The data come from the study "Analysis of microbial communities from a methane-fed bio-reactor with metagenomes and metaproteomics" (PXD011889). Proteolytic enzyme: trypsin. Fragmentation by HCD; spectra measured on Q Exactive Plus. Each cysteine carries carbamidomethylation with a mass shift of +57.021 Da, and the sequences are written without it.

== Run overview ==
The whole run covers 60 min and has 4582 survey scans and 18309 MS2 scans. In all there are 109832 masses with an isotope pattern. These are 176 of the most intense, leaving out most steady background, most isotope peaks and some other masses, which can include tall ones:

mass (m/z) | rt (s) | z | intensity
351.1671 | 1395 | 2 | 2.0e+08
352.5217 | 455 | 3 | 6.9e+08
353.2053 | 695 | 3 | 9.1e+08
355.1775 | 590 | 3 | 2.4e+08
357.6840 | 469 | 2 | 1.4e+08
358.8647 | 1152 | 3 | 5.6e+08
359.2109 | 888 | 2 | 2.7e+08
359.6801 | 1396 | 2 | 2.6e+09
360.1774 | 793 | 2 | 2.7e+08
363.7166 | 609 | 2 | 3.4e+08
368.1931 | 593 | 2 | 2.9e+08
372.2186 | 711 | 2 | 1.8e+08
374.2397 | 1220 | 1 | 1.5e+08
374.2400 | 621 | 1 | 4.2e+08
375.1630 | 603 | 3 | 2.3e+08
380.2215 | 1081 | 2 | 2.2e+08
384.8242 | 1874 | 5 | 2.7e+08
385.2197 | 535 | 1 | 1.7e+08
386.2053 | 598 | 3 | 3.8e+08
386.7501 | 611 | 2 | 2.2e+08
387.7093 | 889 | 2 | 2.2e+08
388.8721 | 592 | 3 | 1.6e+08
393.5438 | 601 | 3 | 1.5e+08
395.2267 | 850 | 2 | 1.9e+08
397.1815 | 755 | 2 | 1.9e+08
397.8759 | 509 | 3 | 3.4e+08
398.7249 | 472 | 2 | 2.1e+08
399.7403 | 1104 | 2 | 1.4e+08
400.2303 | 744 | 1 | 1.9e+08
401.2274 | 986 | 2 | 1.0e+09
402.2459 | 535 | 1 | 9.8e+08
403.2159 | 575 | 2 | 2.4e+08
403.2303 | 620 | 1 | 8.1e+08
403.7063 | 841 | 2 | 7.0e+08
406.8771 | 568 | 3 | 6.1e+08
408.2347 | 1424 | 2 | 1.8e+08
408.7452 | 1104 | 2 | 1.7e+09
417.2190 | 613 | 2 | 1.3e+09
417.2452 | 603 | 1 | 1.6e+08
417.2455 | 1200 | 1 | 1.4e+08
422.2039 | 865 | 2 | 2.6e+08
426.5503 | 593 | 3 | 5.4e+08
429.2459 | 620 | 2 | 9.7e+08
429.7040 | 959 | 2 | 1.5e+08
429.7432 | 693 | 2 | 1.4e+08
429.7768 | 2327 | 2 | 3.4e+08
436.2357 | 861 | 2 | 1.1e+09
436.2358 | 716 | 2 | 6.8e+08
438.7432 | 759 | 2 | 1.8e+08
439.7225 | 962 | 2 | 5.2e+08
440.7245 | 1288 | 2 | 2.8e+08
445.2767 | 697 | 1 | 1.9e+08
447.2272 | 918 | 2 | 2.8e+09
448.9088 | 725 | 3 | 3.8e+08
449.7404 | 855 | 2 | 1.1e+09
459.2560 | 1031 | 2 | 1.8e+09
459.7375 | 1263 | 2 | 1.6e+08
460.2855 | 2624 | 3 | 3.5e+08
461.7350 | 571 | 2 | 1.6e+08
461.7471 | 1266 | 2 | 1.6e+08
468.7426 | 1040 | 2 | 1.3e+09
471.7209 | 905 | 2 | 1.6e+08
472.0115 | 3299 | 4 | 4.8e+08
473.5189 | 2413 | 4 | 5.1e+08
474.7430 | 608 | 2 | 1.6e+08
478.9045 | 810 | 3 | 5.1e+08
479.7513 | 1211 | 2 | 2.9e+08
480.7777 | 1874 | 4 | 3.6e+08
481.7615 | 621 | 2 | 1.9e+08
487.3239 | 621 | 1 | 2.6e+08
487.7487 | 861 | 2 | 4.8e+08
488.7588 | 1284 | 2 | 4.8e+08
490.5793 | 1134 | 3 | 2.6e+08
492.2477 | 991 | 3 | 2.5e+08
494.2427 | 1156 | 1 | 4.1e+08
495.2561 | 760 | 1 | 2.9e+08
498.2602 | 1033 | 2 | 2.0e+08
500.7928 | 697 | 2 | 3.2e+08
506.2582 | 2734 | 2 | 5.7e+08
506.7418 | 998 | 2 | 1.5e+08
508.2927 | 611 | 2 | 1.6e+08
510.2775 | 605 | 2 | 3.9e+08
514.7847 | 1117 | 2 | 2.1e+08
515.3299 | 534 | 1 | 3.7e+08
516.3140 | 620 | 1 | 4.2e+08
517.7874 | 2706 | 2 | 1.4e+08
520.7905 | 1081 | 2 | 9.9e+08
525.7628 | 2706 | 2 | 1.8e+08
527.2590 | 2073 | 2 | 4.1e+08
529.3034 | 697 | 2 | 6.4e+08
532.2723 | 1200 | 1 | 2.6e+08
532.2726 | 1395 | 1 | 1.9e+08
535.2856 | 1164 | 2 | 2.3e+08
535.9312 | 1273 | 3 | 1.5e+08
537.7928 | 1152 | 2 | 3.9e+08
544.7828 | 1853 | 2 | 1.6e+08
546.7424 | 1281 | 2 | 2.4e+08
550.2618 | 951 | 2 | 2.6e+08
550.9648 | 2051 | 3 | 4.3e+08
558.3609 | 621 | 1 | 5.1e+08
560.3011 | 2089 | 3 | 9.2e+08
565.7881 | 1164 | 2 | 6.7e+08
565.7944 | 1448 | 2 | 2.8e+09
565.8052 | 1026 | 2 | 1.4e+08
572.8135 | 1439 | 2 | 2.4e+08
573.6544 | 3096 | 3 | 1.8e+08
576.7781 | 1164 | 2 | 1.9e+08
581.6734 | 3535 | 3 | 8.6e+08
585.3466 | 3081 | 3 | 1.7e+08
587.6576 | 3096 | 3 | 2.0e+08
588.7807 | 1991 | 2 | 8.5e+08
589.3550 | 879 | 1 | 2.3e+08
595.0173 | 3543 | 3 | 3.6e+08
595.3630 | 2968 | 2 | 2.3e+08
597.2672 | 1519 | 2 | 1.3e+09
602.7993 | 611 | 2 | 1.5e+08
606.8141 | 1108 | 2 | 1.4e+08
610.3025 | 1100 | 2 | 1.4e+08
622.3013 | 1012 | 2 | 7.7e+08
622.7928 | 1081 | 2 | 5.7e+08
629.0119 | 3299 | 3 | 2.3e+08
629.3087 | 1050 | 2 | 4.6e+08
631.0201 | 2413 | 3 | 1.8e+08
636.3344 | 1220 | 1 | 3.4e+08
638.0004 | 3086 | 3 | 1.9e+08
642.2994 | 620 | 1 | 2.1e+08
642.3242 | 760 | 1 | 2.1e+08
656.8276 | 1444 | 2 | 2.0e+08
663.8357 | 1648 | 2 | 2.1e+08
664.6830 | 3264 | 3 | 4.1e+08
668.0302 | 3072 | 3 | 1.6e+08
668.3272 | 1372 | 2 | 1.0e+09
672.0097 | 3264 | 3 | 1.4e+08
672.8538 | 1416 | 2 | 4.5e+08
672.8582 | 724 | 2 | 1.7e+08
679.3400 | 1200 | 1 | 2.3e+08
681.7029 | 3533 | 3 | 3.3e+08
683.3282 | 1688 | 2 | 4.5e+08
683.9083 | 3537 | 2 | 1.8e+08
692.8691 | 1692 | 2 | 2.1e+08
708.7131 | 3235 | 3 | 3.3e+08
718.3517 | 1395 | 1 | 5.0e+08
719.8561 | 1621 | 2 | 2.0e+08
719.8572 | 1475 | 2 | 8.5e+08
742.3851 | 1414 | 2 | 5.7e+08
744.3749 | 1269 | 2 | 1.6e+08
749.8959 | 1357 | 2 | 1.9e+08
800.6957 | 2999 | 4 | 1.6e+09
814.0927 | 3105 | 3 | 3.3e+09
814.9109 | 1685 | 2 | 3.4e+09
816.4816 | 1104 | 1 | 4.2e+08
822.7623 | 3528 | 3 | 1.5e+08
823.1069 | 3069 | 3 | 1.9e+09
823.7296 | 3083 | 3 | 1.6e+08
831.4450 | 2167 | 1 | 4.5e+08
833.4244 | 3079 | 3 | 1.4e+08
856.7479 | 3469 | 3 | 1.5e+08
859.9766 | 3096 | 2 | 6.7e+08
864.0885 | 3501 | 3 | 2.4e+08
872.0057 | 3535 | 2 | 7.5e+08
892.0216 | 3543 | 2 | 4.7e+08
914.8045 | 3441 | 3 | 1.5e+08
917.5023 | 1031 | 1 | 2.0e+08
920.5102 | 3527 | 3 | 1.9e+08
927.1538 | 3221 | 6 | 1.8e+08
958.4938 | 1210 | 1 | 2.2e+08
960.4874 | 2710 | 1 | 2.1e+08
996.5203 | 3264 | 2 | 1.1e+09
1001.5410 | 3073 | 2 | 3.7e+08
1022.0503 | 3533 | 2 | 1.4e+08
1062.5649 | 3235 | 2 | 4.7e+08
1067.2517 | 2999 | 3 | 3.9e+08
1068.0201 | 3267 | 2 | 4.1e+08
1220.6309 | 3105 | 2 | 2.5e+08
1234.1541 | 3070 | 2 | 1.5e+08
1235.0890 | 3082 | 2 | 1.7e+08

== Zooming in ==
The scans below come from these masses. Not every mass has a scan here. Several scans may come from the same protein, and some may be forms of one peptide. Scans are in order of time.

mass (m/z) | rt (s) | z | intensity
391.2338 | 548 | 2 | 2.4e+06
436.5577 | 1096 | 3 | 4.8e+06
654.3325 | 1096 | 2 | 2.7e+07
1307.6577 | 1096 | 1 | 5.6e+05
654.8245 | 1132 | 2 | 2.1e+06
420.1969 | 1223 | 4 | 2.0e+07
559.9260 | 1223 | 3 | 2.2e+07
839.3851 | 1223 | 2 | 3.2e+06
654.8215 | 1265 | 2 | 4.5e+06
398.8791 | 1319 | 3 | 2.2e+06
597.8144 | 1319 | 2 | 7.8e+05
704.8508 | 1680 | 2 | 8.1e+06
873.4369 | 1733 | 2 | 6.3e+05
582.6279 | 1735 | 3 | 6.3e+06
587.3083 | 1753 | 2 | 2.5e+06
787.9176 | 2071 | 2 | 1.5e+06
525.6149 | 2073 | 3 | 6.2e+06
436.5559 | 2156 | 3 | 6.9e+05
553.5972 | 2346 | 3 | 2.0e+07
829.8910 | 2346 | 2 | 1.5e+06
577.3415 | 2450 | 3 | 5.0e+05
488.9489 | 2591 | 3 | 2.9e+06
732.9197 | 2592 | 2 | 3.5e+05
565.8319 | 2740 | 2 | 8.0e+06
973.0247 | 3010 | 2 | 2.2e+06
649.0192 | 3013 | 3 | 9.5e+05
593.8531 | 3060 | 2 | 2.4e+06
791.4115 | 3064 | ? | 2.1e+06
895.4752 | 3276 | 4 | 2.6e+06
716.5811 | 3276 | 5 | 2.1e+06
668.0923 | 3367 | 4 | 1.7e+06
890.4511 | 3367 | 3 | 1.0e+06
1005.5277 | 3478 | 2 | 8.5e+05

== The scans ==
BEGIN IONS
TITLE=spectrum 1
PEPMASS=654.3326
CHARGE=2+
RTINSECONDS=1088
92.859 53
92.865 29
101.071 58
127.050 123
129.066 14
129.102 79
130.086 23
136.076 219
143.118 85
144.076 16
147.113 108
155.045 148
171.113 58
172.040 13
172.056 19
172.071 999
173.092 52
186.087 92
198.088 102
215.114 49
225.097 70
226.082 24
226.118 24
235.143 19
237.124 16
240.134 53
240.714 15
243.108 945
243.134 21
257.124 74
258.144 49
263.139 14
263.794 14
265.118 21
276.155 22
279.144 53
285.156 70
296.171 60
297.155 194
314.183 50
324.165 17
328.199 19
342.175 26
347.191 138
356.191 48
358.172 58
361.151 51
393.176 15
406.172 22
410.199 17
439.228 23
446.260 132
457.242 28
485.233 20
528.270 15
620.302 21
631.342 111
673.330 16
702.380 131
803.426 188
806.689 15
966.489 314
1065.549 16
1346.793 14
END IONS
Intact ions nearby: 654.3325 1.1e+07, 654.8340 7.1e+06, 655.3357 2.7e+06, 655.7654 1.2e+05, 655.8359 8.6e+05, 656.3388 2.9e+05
Peptide candidates:
* GNAVYTAGQVAEK | very strong
Source protein: RidA family protein (LMG27198_37170, A0A9W6GXN5, Methylocystis echinoides)
Fragment matches:
b2 172.071
b3 243.108
y9 966.489
imm. Y 136.076
y8 803.426
b2-NH3 155.045
y3 347.191
y4 446.260
y7 702.380
y6 631.342
y1 147.113
internal-NA 186.087
internal-AV-CO 143.118
y1-H2O 129.102
internal-AGQ 257.124
b3-H2O 225.097
internal-NAV 285.156
internal-TAGQ 358.172
internal-AV 171.113
imm. Q 101.071
internal-TA 173.092
a4 314.183
y2-H2O 258.144
a3 215.114
internal-AGQV 356.191
b4 342.175
b3-NH3 226.082
y1-NH3 130.086
y2 276.155
internal-YT 265.118
internal-VY-CO 235.143
b4-H2O 324.165
y10 1065.549
internal-YT-CO 237.124
a2 144.076
internal-YTAG 393.176
internal-VY 263.139
internal-AG 129.066

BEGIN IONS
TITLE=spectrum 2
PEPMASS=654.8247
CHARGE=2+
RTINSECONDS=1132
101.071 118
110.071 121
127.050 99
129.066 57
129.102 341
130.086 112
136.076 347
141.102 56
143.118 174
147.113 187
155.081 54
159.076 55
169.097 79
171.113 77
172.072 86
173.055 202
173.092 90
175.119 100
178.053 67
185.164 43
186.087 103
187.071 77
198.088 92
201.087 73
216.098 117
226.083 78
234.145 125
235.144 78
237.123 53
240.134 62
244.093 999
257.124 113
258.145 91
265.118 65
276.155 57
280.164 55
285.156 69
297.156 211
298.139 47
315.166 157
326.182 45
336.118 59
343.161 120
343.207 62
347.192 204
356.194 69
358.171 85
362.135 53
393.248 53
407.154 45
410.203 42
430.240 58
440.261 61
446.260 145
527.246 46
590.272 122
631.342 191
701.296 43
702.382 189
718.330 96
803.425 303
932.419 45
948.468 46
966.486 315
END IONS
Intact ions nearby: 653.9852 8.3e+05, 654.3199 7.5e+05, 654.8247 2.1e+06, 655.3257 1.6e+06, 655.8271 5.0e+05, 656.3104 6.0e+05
Compared with scan 1, the neutral mass is about 0.98 Da heavier. Shared peaks include that scan's y1, y2, y3, y4, y6, y7, y8 and y9. Moved by the same mass: scan 1's b2 to 173.055, b3 to 244.093, b4 to 343.161.
Peptide candidates:
* GN(deam)AVYTAGQVAEK | very strong
Source protein: RidA family protein (LMG27198_37170, A0A9W6GXN5, Methylocystis echinoides)
Fragment matches:
b3 244.093
imm. Y 136.076
y1-H2O 129.102
y9 966.486
y8 803.425
y3 347.192
b2 173.055
y6 631.342
y7 702.382
y1 147.113
internal-AV-CO 143.118
a4 315.166
y4 446.260
b4 343.161
imm. Q 101.071
a3 216.098
internal-AGQ 257.124
y1-NH3 130.086
internal-GQ 186.087
y2-H2O 258.145
internal-TA 173.092
internal-TAGQ 358.171
b3-H2O 226.083
internal-AV 171.113
internal-N(deam)A 187.071
internal-AE 201.087
internal-GQV 285.156
internal-AGQV 356.194
internal-YT 265.118
y2 276.155
internal-AG 129.066
internal-N(deam)A-CO 159.076
internal-TA-H2O 155.081
internal-YT-CO 237.123

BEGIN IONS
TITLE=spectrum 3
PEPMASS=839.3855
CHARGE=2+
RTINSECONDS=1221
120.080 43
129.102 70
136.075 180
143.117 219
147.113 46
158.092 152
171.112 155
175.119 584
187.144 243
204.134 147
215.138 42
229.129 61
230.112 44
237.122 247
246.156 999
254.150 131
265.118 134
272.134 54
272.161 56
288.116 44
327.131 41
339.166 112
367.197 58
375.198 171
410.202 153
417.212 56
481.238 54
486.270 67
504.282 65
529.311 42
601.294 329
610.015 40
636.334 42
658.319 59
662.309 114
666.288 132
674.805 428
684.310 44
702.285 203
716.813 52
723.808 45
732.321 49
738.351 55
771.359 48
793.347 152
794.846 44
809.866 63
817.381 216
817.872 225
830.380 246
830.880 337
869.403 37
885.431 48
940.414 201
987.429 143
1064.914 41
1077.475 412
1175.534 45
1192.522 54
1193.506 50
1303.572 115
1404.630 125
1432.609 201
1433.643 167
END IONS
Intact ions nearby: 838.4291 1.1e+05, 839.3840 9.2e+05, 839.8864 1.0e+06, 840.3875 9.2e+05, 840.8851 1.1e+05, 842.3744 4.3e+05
Peptide candidates:
* TLDRDHFMSAEEAR | very strong
Source protein: ATP-dependent Clp protease proteolytic subunit (clpP, A0ABX6EFE0, Methylocystis rosea)
Fragment matches:
y2 246.156
y1 175.119
y11++ 674.805
y9 1077.475
prec-NH3++ 830.880
b5 601.294
prec-H2O++ 830.380
a2 187.144
b12 1432.609
y8 940.414
y3 375.198
y7 793.347
y1-NH3 158.092
y11-NH3++ 666.288
b11 1303.572
y6 662.309
b4 486.270
y2-NH3 229.129
b6 738.351
internal-DR 272.134
b12++ 716.813
y12++ 732.321
b7 885.431
y12-NH3++ 723.808
internal-SAE 288.116
imm. F 120.080
b2 215.138

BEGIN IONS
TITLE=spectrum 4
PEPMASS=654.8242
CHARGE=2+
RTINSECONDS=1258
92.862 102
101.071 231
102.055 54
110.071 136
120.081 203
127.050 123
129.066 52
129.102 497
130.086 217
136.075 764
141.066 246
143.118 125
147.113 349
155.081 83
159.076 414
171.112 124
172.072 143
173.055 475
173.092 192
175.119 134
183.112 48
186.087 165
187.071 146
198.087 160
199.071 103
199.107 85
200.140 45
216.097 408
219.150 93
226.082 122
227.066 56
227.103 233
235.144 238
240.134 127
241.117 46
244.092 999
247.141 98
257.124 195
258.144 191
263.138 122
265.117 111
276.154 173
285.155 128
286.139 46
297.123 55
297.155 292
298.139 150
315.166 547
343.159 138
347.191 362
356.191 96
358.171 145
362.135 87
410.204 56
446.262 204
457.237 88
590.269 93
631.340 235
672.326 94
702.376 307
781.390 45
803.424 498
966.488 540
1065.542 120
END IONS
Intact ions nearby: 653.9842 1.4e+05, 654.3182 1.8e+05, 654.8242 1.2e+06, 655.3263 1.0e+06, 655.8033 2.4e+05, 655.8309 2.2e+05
The same precursor as scan 2, but 2 min later. Recurring here: scan 2's y1, y2, y3, y4, y6, y7, y8 and y9.
Peptide candidates:
* GN(deam)AVYTAGQVAEK | strong
Source protein: RidA family protein (LMG27198_37170, A0A9W6GXN5, Methylocystis echinoides)
Fragment matches:
b3 244.092
imm. Y 136.075
a4 315.166
y9 966.488
y8 803.424
y1-H2O 129.102
b2 173.055
internal-N(deam)A-CO 159.076
a3 216.097
y3 347.191
y1 147.113
y7 702.376
internal-VY-CO 235.144
y6 631.340
imm. Q 101.071
y1-NH3 130.086
y4 446.262
internal-AGQ 257.124
internal-TA 173.092
y2-H2O 258.144
y2 276.154
internal-GQ 186.087
internal-N(deam)A 187.071
internal-TAGQ 358.171
b4 343.159
internal-GQV 285.155
internal-AV-CO 143.118
internal-AV 171.112
b3-H2O 226.082
internal-VY 263.138
internal-YT 265.117
internal-AGQV 356.191
internal-TA-H2O 155.081
b3-NH3 227.066
imm. E 102.055
internal-AG 129.066
internal-N(deam)AV 286.139

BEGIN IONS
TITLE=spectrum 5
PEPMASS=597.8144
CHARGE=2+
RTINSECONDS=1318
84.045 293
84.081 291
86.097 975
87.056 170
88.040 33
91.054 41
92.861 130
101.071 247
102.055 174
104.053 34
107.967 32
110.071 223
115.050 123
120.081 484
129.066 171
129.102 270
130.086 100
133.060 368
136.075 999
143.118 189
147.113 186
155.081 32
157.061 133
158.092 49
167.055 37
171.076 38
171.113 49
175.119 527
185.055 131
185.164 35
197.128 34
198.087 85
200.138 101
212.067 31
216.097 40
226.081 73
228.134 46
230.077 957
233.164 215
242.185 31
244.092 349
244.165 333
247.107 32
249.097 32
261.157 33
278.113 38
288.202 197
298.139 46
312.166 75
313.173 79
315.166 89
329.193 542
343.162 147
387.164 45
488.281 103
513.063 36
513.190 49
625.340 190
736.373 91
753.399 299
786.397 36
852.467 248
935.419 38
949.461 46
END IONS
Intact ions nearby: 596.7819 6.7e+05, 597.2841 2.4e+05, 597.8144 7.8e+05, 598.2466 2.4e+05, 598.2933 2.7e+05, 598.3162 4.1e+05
Peptide candidates:
* DNIVQHAELR | very strong
Source protein: Nitrogenase iron protein (nifH, A0A9W6GWD4, Methylocystis echinoides)
Fragment matches:
imm. L/I 86.097
b2 230.077
y1 175.119
y6 753.399
imm. E-H2O 84.045
y7 852.467
imm. Q 101.071
imm. H 110.071
y2 288.202
y5 625.340
imm. E 102.055
imm. N 87.056
b3 343.162
y4 488.281
y6-NH3 736.373
a3 315.166
y5++ 313.173
y1-NH3 158.092
a1 88.040
b2-H2O 212.067

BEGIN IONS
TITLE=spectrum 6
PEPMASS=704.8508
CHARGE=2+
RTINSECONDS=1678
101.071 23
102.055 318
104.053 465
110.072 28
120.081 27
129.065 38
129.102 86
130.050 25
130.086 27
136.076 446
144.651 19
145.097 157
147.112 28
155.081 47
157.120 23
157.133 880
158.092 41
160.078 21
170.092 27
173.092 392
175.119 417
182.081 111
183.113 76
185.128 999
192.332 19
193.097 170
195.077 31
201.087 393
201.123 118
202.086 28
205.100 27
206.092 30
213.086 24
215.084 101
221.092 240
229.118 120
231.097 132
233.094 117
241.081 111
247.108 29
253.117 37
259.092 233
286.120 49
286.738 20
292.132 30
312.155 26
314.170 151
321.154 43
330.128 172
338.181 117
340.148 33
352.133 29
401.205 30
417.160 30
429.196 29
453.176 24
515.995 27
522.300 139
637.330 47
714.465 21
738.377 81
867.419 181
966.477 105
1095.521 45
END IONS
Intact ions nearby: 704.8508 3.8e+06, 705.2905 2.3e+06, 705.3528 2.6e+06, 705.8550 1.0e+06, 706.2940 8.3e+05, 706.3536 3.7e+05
Peptide candidates:
* IAEEVETDAIYR | very strong
Source protein: Pyruvate kinase (pyk, A0A3G8M4A2, Methylocystis rosea)
Fragment matches:
b2 185.128
a2 157.133
imm. Y 136.076
y1 175.119
internal-AE 201.087
internal-AE-CO 173.092
imm. E 102.055
internal-EE 259.092
y7 867.419
internal-AEE 330.128
b3 314.170
y4 522.300
internal-ET 231.097
internal-EV 229.118
internal-EV-CO 201.123
y2 338.181
internal-EE-H2O 241.081
y6 738.377
y5 637.330
y9 1095.521
y2-NH3 321.154
y1-NH3 158.092
internal-TDAI 401.205
internal-ETDA 417.160
internal-AEEV 429.196
internal-ET-H2O 213.086

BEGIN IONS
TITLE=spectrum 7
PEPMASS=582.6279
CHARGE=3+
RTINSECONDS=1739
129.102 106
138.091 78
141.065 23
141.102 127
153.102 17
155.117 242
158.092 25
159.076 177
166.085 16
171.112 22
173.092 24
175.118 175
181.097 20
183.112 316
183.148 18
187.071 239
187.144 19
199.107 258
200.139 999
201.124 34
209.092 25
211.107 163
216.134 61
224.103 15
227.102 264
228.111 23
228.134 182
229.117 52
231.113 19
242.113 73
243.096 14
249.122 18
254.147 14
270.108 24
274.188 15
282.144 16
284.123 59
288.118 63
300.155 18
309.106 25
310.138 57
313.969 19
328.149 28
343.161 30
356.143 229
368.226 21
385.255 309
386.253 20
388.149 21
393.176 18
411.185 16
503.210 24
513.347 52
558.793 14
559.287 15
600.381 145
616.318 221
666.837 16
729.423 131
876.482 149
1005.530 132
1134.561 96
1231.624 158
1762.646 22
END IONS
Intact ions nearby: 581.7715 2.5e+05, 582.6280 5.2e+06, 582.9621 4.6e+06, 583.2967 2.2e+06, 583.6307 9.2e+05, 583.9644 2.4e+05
Peptide candidates:
* NLDATPEEFESKPLR | very strong
Source protein: EfeO-type cupredoxin-like domain-containing protein (LMG27198_04590, A0A9W6GQZ2, Methylocystis echinoides)
Fragment matches:
a2 200.139
y3 385.255
internal-PE 227.102
internal-TP 199.107
internal-DA 187.071
internal-PEE 356.143
y10++ 616.318
b2 228.134
internal-DA-CO 159.076
y1 175.118
b2-NH3 211.107
y10 1231.624
y7 876.482
y5 600.381
y8 1005.530
y6 729.423
y9 1134.561
internal-DAT 288.118
internal-SK 216.134
internal-TPE-H2O 310.138
y4 513.347
internal-LD 229.117
internal-LD-CO 201.124
b3 343.161
internal-TPE 328.149
y1-NH3 158.092
internal-PE-H2O 209.092
internal-DAT-H2O 270.108
internal-PEEF 503.210
internal-AT 173.092
internal-TP-CO 171.112
y3-NH3 368.226
internal-TP-H2O 181.097
internal-LDA 300.155
y11++ 666.837
y9-NH3++ 559.287
y9-H2O++ 558.793

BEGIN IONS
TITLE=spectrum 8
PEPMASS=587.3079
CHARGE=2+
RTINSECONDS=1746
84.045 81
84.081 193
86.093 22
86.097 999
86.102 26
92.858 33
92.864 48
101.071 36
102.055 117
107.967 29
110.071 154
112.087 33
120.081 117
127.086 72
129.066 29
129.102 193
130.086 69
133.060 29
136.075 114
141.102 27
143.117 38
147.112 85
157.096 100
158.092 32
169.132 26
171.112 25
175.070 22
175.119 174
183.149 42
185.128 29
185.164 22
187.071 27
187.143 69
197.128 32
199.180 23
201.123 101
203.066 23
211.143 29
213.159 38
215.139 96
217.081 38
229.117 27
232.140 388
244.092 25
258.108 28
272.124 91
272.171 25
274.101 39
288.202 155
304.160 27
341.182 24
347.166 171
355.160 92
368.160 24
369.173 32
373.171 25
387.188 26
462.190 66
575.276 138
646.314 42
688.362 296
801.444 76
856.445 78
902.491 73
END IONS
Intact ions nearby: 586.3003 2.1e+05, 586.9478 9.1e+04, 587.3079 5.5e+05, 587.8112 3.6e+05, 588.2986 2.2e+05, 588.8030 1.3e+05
Peptide candidates:
* VGDTILIDDGR | very strong
Source protein: a variant or close relative of Pyruvate kinase (pyk, A0A3G8M4A2, Methylocystis rosea)
Fragment matches:
imm. L/I 86.097
y2 232.140
y6 688.362
a2 129.102
y1 175.119
y3 347.166
y5 575.276
internal-ID-CO 201.123
b2 157.096
internal-TI 215.139
b4-H2O 355.160
b3 272.124
y7 801.444
y8 902.491
internal-TI-CO 187.143
y4 462.190
internal-GDT 274.101
internal-DT 217.081
imm. R-NH3 112.087
y1-NH3 158.092
internal-TI-H2O 197.128
internal-ID 229.117
internal-GDTI 387.188
b4 373.171

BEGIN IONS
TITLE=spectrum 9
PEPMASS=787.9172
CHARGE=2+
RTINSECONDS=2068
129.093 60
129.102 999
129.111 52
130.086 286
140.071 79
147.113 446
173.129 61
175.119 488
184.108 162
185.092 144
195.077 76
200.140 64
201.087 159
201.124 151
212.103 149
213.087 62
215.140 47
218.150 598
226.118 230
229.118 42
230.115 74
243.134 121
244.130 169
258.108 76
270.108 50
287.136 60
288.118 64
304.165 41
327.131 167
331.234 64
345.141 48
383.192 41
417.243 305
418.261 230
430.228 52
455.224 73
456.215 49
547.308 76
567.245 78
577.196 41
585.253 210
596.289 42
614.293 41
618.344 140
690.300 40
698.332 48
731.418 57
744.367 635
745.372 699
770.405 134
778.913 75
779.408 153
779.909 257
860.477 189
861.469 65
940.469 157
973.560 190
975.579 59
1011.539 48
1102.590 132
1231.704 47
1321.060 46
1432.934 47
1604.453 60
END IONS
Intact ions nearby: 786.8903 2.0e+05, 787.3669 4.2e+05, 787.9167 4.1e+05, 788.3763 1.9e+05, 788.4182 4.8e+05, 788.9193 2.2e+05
Peptide candidates:
* QTDKELELAESLAK | very strong
Source protein: Nitrogenase iron protein (nifH, A0A9W6GWD4, Methylocystis echinoides)
Fragment matches:
y1-H2O 129.102
y2 218.150
y1 147.113
y1-NH3 130.086
prec-NH3++ isotope 779.909
y4 418.261
b5-NH3 585.253
y9 973.560
y8 860.477
b3-H2O 327.131
b8-NH3 940.469
prec-NH3++ 779.408
y2-NH3 201.124
b2-H2O 212.103
y6 618.344
y10 1102.590
y5 547.308
prec-H2O++ 778.913
b2 230.115
b4-H2O 455.224
y2-H2O 200.140
y3 331.234
internal-AES 288.118
b2-NH3 213.087
y7 731.418
internal-AES-H2O 270.108
b4-NH3 456.215
b3 345.141
b6-NH3 698.332
b11-NH3++ 614.293

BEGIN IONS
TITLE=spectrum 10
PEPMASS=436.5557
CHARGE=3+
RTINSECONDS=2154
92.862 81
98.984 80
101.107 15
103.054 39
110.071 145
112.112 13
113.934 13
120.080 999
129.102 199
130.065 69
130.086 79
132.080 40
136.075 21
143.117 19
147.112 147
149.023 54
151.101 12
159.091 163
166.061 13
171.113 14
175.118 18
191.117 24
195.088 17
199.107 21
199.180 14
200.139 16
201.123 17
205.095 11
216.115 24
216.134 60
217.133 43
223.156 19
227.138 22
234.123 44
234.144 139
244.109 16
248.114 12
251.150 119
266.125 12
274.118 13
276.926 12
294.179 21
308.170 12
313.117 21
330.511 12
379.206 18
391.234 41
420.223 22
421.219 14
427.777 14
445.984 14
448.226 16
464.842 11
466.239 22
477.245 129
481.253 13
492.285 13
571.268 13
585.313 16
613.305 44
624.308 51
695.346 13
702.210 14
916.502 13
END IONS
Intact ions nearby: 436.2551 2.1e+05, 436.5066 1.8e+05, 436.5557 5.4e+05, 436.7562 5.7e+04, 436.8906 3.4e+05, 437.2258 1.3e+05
Peptide candidates:
* LHGASFAFGWSK | very strong
Source protein: Ribosomal-protein-alanine acetyltransferase (LMG27198_18040, A0A9W6LRU3, Methylocystis echinoides)
Fragment matches:
imm. F 120.080
y1-H2O 129.102
imm. W 159.091
y1 147.112
imm. H 110.071
y2 234.144
y4 477.245
b2 251.150
y1-NH3 130.086
y2-H2O 216.134
y5 624.308
b6 613.305
b5 466.239
y3 420.223
a2 223.156
b4 379.206
internal-HG 195.088
b5-H2O 448.226
internal-GW 244.109
a6 585.313
imm. K 101.107
y6 695.346
internal-WS 274.118
b3 308.170
internal-HGA 266.125
internal-FG 205.095

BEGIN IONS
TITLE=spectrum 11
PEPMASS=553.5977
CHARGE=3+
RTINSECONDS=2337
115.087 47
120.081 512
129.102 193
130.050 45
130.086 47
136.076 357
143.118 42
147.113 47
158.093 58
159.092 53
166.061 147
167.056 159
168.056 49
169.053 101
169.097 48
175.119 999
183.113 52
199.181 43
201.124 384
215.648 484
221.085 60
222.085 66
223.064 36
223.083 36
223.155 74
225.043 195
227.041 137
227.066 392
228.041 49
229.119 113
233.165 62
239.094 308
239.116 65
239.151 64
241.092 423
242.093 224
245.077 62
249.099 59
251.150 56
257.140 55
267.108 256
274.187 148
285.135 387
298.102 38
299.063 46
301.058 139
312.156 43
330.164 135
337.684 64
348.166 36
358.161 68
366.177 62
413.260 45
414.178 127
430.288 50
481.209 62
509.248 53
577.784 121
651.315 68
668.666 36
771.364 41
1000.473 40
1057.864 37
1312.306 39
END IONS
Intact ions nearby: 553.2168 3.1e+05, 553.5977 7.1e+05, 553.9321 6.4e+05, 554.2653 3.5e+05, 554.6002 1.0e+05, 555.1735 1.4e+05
Peptide candidates:
* (ac)-SDIFHEVDEDVRR | very strong
Source protein: Tetratricopeptide repeat protein (F7D13_15775, A0ABX6ELY0, Methylocystis rosea)
Fragment matches:
y1 175.119
imm. F 120.081
y3++ 215.648
b2-H2O 227.066
a3 330.164
internal-FHE 414.178
y9++ 577.784
b3 358.161
y10++ 651.315
y5++ 337.684
internal-HEV 366.177
b2 245.077
y1-NH3 158.093
y8++ 509.248
y3 430.288
b1 130.050
y3-NH3 413.260
y8-NH3 1000.473
internal-HEV-H2O 348.166

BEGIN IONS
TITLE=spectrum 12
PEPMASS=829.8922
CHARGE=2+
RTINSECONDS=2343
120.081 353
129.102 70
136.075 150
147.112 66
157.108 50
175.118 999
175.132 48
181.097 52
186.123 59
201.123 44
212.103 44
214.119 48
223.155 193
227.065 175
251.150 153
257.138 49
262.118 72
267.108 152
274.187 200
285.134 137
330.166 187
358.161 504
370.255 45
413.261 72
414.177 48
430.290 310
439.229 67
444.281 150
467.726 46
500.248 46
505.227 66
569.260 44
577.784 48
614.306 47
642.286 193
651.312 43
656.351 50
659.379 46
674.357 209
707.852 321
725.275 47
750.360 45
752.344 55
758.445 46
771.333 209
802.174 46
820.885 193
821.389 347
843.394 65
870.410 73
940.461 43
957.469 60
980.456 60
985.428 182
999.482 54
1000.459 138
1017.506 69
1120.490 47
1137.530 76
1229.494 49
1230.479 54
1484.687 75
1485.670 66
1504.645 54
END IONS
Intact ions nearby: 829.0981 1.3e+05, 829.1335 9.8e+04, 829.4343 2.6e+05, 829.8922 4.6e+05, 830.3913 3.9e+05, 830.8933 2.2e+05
Same neutral mass as scan 11, at another charge and at about the same time. Recurring here: that scan's b3, y1, y3, y9++ and y10++.
Peptide candidates:
* (ac)-SDIFHEVDEDVRR | very strong
Source protein: Tetratricopeptide repeat protein (F7D13_15775, A0ABX6ELY0, Methylocystis rosea)
Fragment matches:
y1 175.118
b3 358.161
imm. F 120.081
prec-NH3++ 821.389
y11++ 707.852
y3 430.290
b6 771.333
y5 674.357
b5 642.286
prec-H2O++ 820.885
a3 330.166
b8 985.428
b2-H2O 227.065
internal-HE 267.108
y8-NH3 1000.459
internal-FH 285.134
y9-NH3 1137.530
b12 1484.687
b7 870.410
y3-NH3 413.261
y8 1017.506
b4 505.227
y8-H2O 999.482
y5-H2O 656.351
y1-H2O 157.108
internal-FH-CO 257.138
b10 1229.494
internal-FHE 414.177
y9++ 577.784
y8-H2O++ 500.248
y9-NH3++ 569.260
y10++ 651.312

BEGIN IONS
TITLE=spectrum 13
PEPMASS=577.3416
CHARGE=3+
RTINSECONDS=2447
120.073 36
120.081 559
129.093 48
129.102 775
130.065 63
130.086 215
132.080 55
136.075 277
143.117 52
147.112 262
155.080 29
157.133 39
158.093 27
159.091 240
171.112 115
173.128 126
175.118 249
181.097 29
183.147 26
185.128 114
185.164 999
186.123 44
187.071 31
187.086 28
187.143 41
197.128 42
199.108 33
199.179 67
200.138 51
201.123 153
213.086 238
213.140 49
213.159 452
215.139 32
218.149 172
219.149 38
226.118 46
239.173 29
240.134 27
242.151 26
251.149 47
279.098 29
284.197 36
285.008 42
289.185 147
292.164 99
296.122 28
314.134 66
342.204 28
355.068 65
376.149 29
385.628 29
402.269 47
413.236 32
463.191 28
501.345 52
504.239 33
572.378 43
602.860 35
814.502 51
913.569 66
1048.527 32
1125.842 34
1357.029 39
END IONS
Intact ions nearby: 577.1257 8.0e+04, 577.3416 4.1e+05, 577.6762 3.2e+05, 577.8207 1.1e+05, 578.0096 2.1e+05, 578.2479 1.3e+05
Peptide candidates:
* LVTPDYKVEIAVIAAK | very strong
Source protein: RidA family protein (LMG27198_37170, A0A9W6GXN5, Methylocystis echinoides)
Fragment matches:
a2 185.164
y1-H2O 129.102
b2 213.159
imm. Y 136.075
y1 147.112
internal-PD 213.086
y1-NH3 130.086
y2 218.149
y2-NH3 201.123
y3 289.185
internal-AV 171.112
internal-IA 185.128
internal-YK 292.164
internal-TPD 314.134
y9 913.569
internal-AV-CO 143.117
y2-H2O 200.138
y8 814.502
y4 402.269
y6 572.378
internal-IA-CO 157.133
internal-IAV 284.197
y11++ 602.860
internal-TP 199.108
internal-VEIA 413.236
internal-PDY 376.149
internal-DY 279.098
internal-TP-H2O 181.097
internal-TPD-H2O 296.122

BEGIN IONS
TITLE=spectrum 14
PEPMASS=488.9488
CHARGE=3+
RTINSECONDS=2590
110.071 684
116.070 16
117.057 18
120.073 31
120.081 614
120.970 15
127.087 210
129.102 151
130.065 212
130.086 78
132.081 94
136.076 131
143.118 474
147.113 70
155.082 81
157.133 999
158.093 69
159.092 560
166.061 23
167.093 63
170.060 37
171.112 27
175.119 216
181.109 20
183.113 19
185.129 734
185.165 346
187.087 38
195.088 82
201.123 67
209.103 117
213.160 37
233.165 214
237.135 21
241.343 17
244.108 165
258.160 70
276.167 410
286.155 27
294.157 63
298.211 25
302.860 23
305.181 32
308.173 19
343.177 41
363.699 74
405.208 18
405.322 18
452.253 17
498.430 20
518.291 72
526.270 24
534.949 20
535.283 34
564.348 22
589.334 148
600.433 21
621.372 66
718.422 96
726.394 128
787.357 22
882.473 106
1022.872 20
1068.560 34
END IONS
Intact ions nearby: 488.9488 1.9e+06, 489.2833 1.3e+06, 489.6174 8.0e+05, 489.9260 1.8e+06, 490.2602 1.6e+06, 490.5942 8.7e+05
Peptide candidates:
* LALVWGVHALETR | very strong
Source protein: Pyruvate kinase (pyk, A0A3G8M4A2, Methylocystis rosea)
Fragment matches:
a2 157.133
b2 185.129
imm. H 110.071
imm. W 159.092
y2 276.167
internal-LV-CO 185.165
y1 175.119
internal-WG 244.108
y5 589.334
y6 726.394
internal-HA 209.103
y8 882.473
y6++ 363.699
y4 518.291
y2-H2O 258.160
y1-NH3 158.093
internal-GVH 294.157
internal-VWG 343.177
internal-LV 213.160
y9 1068.560
internal-VW 286.155
b3 298.211
y9-NH3++ 526.270
internal-VH 237.135
internal-HA-CO 181.109
internal-VHA 308.173
y3 405.208

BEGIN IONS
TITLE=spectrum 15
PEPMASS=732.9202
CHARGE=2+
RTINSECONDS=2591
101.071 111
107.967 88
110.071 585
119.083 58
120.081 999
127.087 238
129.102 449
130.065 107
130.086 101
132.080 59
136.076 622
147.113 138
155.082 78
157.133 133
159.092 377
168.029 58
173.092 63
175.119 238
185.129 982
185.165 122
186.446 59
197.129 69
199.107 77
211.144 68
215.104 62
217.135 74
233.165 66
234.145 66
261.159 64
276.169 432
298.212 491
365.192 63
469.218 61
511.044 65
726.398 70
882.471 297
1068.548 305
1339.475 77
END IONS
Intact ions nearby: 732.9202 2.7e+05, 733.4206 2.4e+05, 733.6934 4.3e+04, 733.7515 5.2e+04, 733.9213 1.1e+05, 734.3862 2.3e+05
The same neutral mass as scan 14, in a different charge state and at about the same time. Shared peaks include that scan's b2, b3, y1, y2, y6, y8 and y9.
Peptide candidates:
* LALVWGVHALETR | very strong
Source protein: Pyruvate kinase (pyk, A0A3G8M4A2, Methylocystis rosea)
Fragment matches:
b2 185.129
imm. H 110.071
b3 298.212
y2 276.169
imm. W 159.092
y9 1068.548
y8 882.471
y1 175.119
a2 157.133
y6 726.398
internal-GVHA 365.192

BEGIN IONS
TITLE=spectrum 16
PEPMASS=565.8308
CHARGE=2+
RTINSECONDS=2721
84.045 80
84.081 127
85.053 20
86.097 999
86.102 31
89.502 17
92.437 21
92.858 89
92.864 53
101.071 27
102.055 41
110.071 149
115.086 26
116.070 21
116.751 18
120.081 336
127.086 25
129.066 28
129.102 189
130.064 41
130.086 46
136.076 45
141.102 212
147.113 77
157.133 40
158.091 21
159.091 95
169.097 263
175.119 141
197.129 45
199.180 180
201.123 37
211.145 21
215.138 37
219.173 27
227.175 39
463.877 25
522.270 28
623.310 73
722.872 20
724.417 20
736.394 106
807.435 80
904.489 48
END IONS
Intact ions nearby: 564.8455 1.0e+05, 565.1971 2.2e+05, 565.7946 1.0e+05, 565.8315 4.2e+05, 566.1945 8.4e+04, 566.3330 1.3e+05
Peptide candidates:
* LLPALTEAFR | very strong
Source protein: Protein FixB (LMG27198_30990, A0A9W6GW13, Methylocystis echinoides)
Fragment matches:
imm. L/I 86.097
imm. F 120.081
internal-PA 169.097
internal-PA-CO 141.102
a2 199.180
y1 175.119
y6 736.394
y7 807.435
imm. E-H2O 84.045
y5 623.310
y8 904.489
internal-LT-H2O 197.129
imm. E 102.055
b2 227.175
internal-LT 215.138
y4 522.270
y1-NH3 158.091
internal-LP 211.145

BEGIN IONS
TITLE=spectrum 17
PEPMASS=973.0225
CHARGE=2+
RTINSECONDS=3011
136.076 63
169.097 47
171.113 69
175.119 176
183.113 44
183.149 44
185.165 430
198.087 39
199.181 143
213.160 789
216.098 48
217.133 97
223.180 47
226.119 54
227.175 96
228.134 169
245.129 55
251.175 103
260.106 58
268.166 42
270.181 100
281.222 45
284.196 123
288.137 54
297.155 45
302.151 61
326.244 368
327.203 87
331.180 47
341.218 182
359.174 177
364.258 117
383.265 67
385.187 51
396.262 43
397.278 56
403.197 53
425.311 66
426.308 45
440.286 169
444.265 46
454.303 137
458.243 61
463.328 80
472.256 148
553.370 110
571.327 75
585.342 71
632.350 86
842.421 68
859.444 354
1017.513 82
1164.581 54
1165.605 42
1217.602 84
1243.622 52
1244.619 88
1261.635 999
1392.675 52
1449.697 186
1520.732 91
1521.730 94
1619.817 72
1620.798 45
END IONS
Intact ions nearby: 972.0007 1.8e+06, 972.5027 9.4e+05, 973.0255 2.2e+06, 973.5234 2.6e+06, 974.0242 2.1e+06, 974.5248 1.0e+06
Peptide candidates:
* VIIVAGMPFGTPGATNMIR | very strong
Source protein: Pyruvate kinase (pyk, A0A3G8M4A2, Methylocystis rosea)
Fragment matches:
y12 1261.635
b2 213.160
a2 185.165
b3 326.244
y8 859.444
y14 1449.697
internal-IVAG 341.218
internal-NMI 359.174
y1 175.119
internal-VAG 228.134
internal-II-CO 199.181
internal-IVA 284.196
b6 553.370
internal-PF-CO 217.133
internal-II 227.175
y15 isotope 1521.730
y15 1520.732
y12-NH3 1244.619
y10 1017.513
internal-VA 171.113
y8-NH3 842.421
b4 425.311
internal-PFG 302.151
internal-AGM 260.106
internal-IIVA 397.278
internal-PF 245.129
y11 1164.581
internal-PGA 226.119
internal-PFGT 403.197
y12-H2O 1243.622
y13 1392.675
internal-TN 216.098
internal-TN-H2O 198.087

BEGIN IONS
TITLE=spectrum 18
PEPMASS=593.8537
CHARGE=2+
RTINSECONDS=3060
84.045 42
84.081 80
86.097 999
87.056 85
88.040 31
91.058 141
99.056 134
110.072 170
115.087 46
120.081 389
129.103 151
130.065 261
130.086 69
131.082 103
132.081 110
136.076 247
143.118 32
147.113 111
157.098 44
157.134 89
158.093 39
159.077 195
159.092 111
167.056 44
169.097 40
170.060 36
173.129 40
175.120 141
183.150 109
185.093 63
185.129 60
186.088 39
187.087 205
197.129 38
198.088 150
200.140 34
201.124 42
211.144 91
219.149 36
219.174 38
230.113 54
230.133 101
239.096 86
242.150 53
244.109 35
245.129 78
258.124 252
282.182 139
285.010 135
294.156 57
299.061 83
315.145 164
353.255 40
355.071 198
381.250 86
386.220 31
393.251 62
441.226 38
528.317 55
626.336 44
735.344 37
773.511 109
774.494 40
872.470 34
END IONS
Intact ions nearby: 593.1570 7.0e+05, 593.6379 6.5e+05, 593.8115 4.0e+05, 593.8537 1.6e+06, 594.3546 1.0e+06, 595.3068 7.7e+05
Peptide candidates:
* AWGVPIAVFVK | very weak
Source protein: Isoleucine--tRNA ligase (ileS, A0A9W6GQV5, Methylocystis echinoides), if the peptide is right
Fragment matches:
imm. L/I 86.097
imm. F 120.081
b2 258.124
b3 315.145
y1-H2O 129.103
y5++ 282.182
y1 147.113
imm. W 159.092
internal-VPIA 381.250
imm. K-NH3 84.081
y1-NH3 130.086
y3 393.251
internal-PIAVF 528.317

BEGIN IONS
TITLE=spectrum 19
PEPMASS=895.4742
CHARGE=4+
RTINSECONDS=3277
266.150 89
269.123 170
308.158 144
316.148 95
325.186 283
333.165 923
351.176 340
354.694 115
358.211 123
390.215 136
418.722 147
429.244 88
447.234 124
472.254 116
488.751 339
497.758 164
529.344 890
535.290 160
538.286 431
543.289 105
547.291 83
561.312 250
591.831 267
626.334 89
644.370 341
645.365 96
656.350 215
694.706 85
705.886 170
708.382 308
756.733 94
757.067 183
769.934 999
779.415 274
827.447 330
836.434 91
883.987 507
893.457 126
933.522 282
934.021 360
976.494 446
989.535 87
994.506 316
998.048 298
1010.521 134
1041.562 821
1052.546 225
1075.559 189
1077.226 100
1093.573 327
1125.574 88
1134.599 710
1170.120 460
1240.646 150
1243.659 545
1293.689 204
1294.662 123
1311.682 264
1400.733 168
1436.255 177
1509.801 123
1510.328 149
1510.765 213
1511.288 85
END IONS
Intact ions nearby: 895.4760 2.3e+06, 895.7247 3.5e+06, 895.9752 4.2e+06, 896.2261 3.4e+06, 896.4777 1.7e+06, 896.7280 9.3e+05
Peptide candidates:
* HVNPLFAGGTVFAWSEVLEKAEIPGRQ(deam)DIGALR | weak
Source protein: a variant or close relative of Mesaconyl-CoA hydratase (LMG27198_19960, A0A9W6GU99, Methylocystis echinoides), if the peptide is right
Fragment matches:
b3-H2O 333.165
y5 529.344
y19++ 1041.562
y20++ 1134.599
y22++ 1243.659
y16++ 883.987
y21++ 1170.120
b10-H2O 976.494
b11-H2O++ 538.286
y17++ isotope 934.021
y6 644.370
b3 351.176
b10-H2O++ 488.751
y15++ 827.447
b11 1093.573
b10 994.506
b6 708.382
y18++ 998.048
internal-NPL 325.186
y17++ 933.522
b7 779.415
b13 1311.682
b5 561.312
b13++ 656.350
b11-H2O 1075.559
y20+++ isotope 757.067
y27++ 1436.255
y26++ 1400.733
b10++ 497.758
b12 1240.646
b8++ 418.722
b7++ 390.215
b9 893.457
b9++ 447.234
internal-PLF 358.211
y28++ 1509.801
b13-NH3 1294.662
internal-NPLF 472.254
b6++ 354.694
internal-PLFAGG 543.289
internal-SEV 316.148
y20+++ 756.733
b8 836.434
y18-NH3++ 989.535
y19+++ 694.706
b11++ 547.291

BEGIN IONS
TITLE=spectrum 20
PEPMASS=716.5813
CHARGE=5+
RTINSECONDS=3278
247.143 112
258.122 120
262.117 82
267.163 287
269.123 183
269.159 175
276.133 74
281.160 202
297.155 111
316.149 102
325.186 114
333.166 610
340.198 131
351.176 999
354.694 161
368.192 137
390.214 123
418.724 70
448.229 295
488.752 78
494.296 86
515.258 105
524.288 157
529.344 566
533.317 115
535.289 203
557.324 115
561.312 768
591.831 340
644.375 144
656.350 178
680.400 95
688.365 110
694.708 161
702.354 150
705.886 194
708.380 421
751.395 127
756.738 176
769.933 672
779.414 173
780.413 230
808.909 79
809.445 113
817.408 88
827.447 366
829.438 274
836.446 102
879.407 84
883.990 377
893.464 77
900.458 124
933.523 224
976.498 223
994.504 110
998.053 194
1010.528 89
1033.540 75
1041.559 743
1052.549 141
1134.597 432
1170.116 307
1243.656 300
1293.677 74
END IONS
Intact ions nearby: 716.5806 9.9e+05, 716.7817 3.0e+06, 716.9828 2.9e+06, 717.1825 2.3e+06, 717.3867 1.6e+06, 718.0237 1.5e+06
Peptide candidates:
* HVNPLFAGGTVFAWSEVLEKAEIPGRQ(deam)DIGALR | strong
Source protein: a variant or close relative of Mesaconyl-CoA hydratase (LMG27198_19960, A0A9W6GU99, Methylocystis echinoides)
Fragment matches:
b3 351.176
b5 561.312
y19++ 1041.559
b3-H2O 333.166
y5 529.344
y20++ 1134.597
b6 708.380
y16++ 883.990
y15++ 827.447
y21++ 1170.116
y22++ 1243.656
b4 448.229
y22+++ 829.438
y21+++ 780.413
y17++ 933.523
b10-H2O 976.498
b5++ 281.160
y18++ 998.053
b13++ 656.350
y20+++ 756.738
b7 779.414
y19+++ 694.708
b6++ 354.694
y6 644.375
b7++ 390.214
internal-AW 258.122
a5 533.317
internal-NPL 325.186
internal-VF 247.143
b10 994.504
internal-SEV 316.149
b8 836.446
b10-H2O++ 488.752
b9 893.464
b13-H2O 1293.677
internal-FAG 276.133
b8++ 418.724

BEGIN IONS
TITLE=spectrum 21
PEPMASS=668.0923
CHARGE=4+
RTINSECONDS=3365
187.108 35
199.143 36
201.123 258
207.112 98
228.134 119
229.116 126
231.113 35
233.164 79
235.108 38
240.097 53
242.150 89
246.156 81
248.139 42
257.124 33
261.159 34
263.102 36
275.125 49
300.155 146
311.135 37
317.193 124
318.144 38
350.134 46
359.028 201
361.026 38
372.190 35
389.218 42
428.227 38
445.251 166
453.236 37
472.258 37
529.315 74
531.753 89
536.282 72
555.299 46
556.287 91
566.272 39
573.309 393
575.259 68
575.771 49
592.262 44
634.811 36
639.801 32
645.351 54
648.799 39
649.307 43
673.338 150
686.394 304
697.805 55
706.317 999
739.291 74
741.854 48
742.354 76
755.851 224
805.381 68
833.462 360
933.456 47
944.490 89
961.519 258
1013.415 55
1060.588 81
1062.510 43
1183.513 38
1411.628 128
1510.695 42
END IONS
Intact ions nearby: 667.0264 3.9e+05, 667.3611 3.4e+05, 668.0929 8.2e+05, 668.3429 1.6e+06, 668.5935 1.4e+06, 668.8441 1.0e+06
Peptide candidates:
* DLAVHHPYESFDVVVQFLQQAAR | very strong
Source protein: Polyphosphate kinase (ppk, A0A9W6LS47, Methylocystis echinoides)
Fragment matches:
b12++ 706.317
y5 573.309
y7 833.462
y6 686.394
y8 961.519
a2 201.123
b13++ 755.851
y4 445.251
b6 673.338
b3 300.155
b12 1411.628
b2 229.116
y3 317.193
internal-VQ 228.134
internal-SF-CO 207.112
y5-NH3 556.287
b9++ 531.753
internal-LQ 242.150
y8-NH3 944.490
y9 1060.588
y2 246.156
internal-FL-CO 233.164
internal-PYESFD 739.291
b5 536.282
b14++ 805.381
internal-HH 275.125
b8 933.456
internal-SFD 350.134
b13 1510.695
internal-QFL 389.218
b11++ 648.799
internal-SF 235.108
y4-NH3 428.227
internal-FD 263.102
internal-VV 199.143
internal-FL 261.159
internal-QQ 257.124
b11-H2O++ 639.801

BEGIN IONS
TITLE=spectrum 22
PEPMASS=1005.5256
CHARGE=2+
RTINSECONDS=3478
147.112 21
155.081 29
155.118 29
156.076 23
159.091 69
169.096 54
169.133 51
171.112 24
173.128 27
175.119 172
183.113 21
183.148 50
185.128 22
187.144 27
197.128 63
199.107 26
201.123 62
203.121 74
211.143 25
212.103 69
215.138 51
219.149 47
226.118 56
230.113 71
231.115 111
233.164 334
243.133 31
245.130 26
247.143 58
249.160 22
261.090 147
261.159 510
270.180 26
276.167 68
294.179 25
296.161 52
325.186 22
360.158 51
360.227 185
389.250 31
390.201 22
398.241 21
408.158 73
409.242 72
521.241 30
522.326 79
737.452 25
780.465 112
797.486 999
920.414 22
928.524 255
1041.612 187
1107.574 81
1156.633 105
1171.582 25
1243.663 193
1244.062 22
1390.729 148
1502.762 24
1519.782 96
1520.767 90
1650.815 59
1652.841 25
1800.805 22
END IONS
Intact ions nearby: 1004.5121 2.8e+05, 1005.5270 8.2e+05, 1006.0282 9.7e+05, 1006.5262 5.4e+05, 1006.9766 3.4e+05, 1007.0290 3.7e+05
Peptide candidates:
* IFVMEFADLM(ox)PPTLITR | weak
* IFVM(ox)EFADLMPPTLITR | very weak
The doubt is over which residue is modified.
Source protein: Glutathione synthetase (gshB, A0ABX6EFM7, Methylocystis rosea)
Fragment matches (top candidate):
y7 797.486
b2 261.159
a2 233.164
y11 1243.663
b3 360.227
y1 175.119
y12 1390.729
internal-ME 261.090
y7-NH3 780.465
internal-VM 231.115
y13 1519.782
internal-PPTLI 522.326
internal-VM-CO 203.121
internal-MEF 408.158
internal-PPTL 409.242
y2 276.167
internal-TL-H2O 197.128
y14 1650.815
internal-FV 247.143
internal-PPT 296.161
internal-TL 215.138
internal-VME 360.158
internal-FV-CO 219.149
y3 389.250
internal-TL-CO 187.144
internal-PT 199.107
y13-NH3 1502.762
internal-PT-CO 171.112

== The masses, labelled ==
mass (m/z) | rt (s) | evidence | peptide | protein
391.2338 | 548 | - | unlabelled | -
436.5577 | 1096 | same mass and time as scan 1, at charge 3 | GNAVYTAGQVAEK | RidA family protein (A0A9W6GXN5)
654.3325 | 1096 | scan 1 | GNAVYTAGQVAEK | RidA family protein (A0A9W6GXN5)
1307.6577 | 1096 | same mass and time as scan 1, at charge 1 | GNAVYTAGQVAEK | RidA family protein (A0A9W6GXN5)
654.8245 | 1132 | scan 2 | GN(deam)AVYTAGQVAEK | RidA family protein (A0A9W6GXN5)
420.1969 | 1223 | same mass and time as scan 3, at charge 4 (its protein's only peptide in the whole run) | TLDRDHFMSAEEAR | clpP (rests on one peptide)
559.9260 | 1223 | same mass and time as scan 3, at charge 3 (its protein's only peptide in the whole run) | TLDRDHFMSAEEAR | clpP (rests on one peptide)
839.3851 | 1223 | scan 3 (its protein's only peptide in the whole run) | TLDRDHFMSAEEAR | clpP (rests on one peptide)
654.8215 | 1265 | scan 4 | GN(deam)AVYTAGQVAEK | RidA family protein (A0A9W6GXN5)
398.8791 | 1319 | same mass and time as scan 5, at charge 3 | DNIVQHAELR | nifH
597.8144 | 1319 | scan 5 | DNIVQHAELR | nifH
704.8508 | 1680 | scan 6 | IAEEVETDAIYR | pyk
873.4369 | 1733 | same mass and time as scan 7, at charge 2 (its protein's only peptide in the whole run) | NLDATPEEFESKPLR | EfeO-type cupredoxin-like domain-containing protein (A0A9W6GQZ2) (rests on one peptide)
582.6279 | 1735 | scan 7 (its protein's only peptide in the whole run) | NLDATPEEFESKPLR | EfeO-type cupredoxin-like domain-containing protein (A0A9W6GQZ2) (rests on one peptide)
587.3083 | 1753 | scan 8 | VGDTILIDDGR | a variant or close relative of pyk
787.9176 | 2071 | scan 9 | QTDKELELAESLAK | nifH
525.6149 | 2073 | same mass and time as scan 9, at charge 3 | QTDKELELAESLAK | nifH
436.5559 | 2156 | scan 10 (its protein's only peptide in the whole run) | LHGASFAFGWSK | Ribosomal-protein-alanine acetyltransferase (A0A9W6LRU3) (rests on one peptide)
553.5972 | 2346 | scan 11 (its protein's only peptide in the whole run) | (ac)-SDIFHEVDEDVRR | Tetratricopeptide repeat protein (A0ABX6ELY0) (rests on one peptide)
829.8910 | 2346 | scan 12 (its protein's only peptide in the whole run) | (ac)-SDIFHEVDEDVRR | Tetratricopeptide repeat protein (A0ABX6ELY0) (rests on one peptide)
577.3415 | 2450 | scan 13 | LVTPDYKVEIAVIAAK | RidA family protein (A0A9W6GXN5)
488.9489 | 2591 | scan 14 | LALVWGVHALETR | pyk
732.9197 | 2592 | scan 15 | LALVWGVHALETR | pyk
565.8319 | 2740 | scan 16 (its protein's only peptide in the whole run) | LLPALTEAFR | Protein FixB (A0A9W6GW13) (rests on one peptide)
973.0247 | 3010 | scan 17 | VIIVAGMPFGTPGATNMIR | pyk
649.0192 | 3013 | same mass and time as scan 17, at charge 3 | VIIVAGMPFGTPGATNMIR | pyk
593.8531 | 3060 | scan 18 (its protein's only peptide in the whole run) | AWGVPIAVFVK (only a guess) | ileS, if the peptide is right (rests on one peptide)
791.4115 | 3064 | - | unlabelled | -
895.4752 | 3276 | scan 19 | HVNPLFAGGTVFAWSEVLEKAEIPGRQ(deam)DIGALR (only a guess) | a variant or close relative of Mesaconyl-CoA hydratase (A0A9W6GU99), if the peptide is right
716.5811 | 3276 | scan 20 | HVNPLFAGGTVFAWSEVLEKAEIPGRQ(deam)DIGALR | a variant or close relative of Mesaconyl-CoA hydratase (A0A9W6GU99)
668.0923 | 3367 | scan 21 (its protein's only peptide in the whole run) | DLAVHHPYESFDVVVQFLQQAAR | ppk (rests on one peptide)
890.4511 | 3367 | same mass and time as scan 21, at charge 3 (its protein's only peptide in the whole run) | DLAVHHPYESFDVVVQFLQQAAR | ppk (rests on one peptide)
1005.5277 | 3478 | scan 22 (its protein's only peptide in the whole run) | IFVMEFADLM(ox)PPTLITR (site uncertain) | gshB (rests on one peptide)

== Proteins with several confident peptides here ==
- Scans 1, 2, 4 and 13: 2 peptides of RidA family protein (LMG27198_37170, A0A9W6GXN5, Methylocystis echinoides). These scans cover residues 20-32 and 102-117 of its 117 residues.
- Scans 5 and 9: 2 peptides of Nitrogenase iron protein (nifH, A0A9W6GWD4, Methylocystis echinoides). These scans cover residues 188-201 and 214-223 of its 293 residues.
- Scans 6, 8, 14, 15 and 17: 4 peptides of Pyruvate kinase (pyk, A0A3G8M4A2, Methylocystis rosea) or of its close relatives.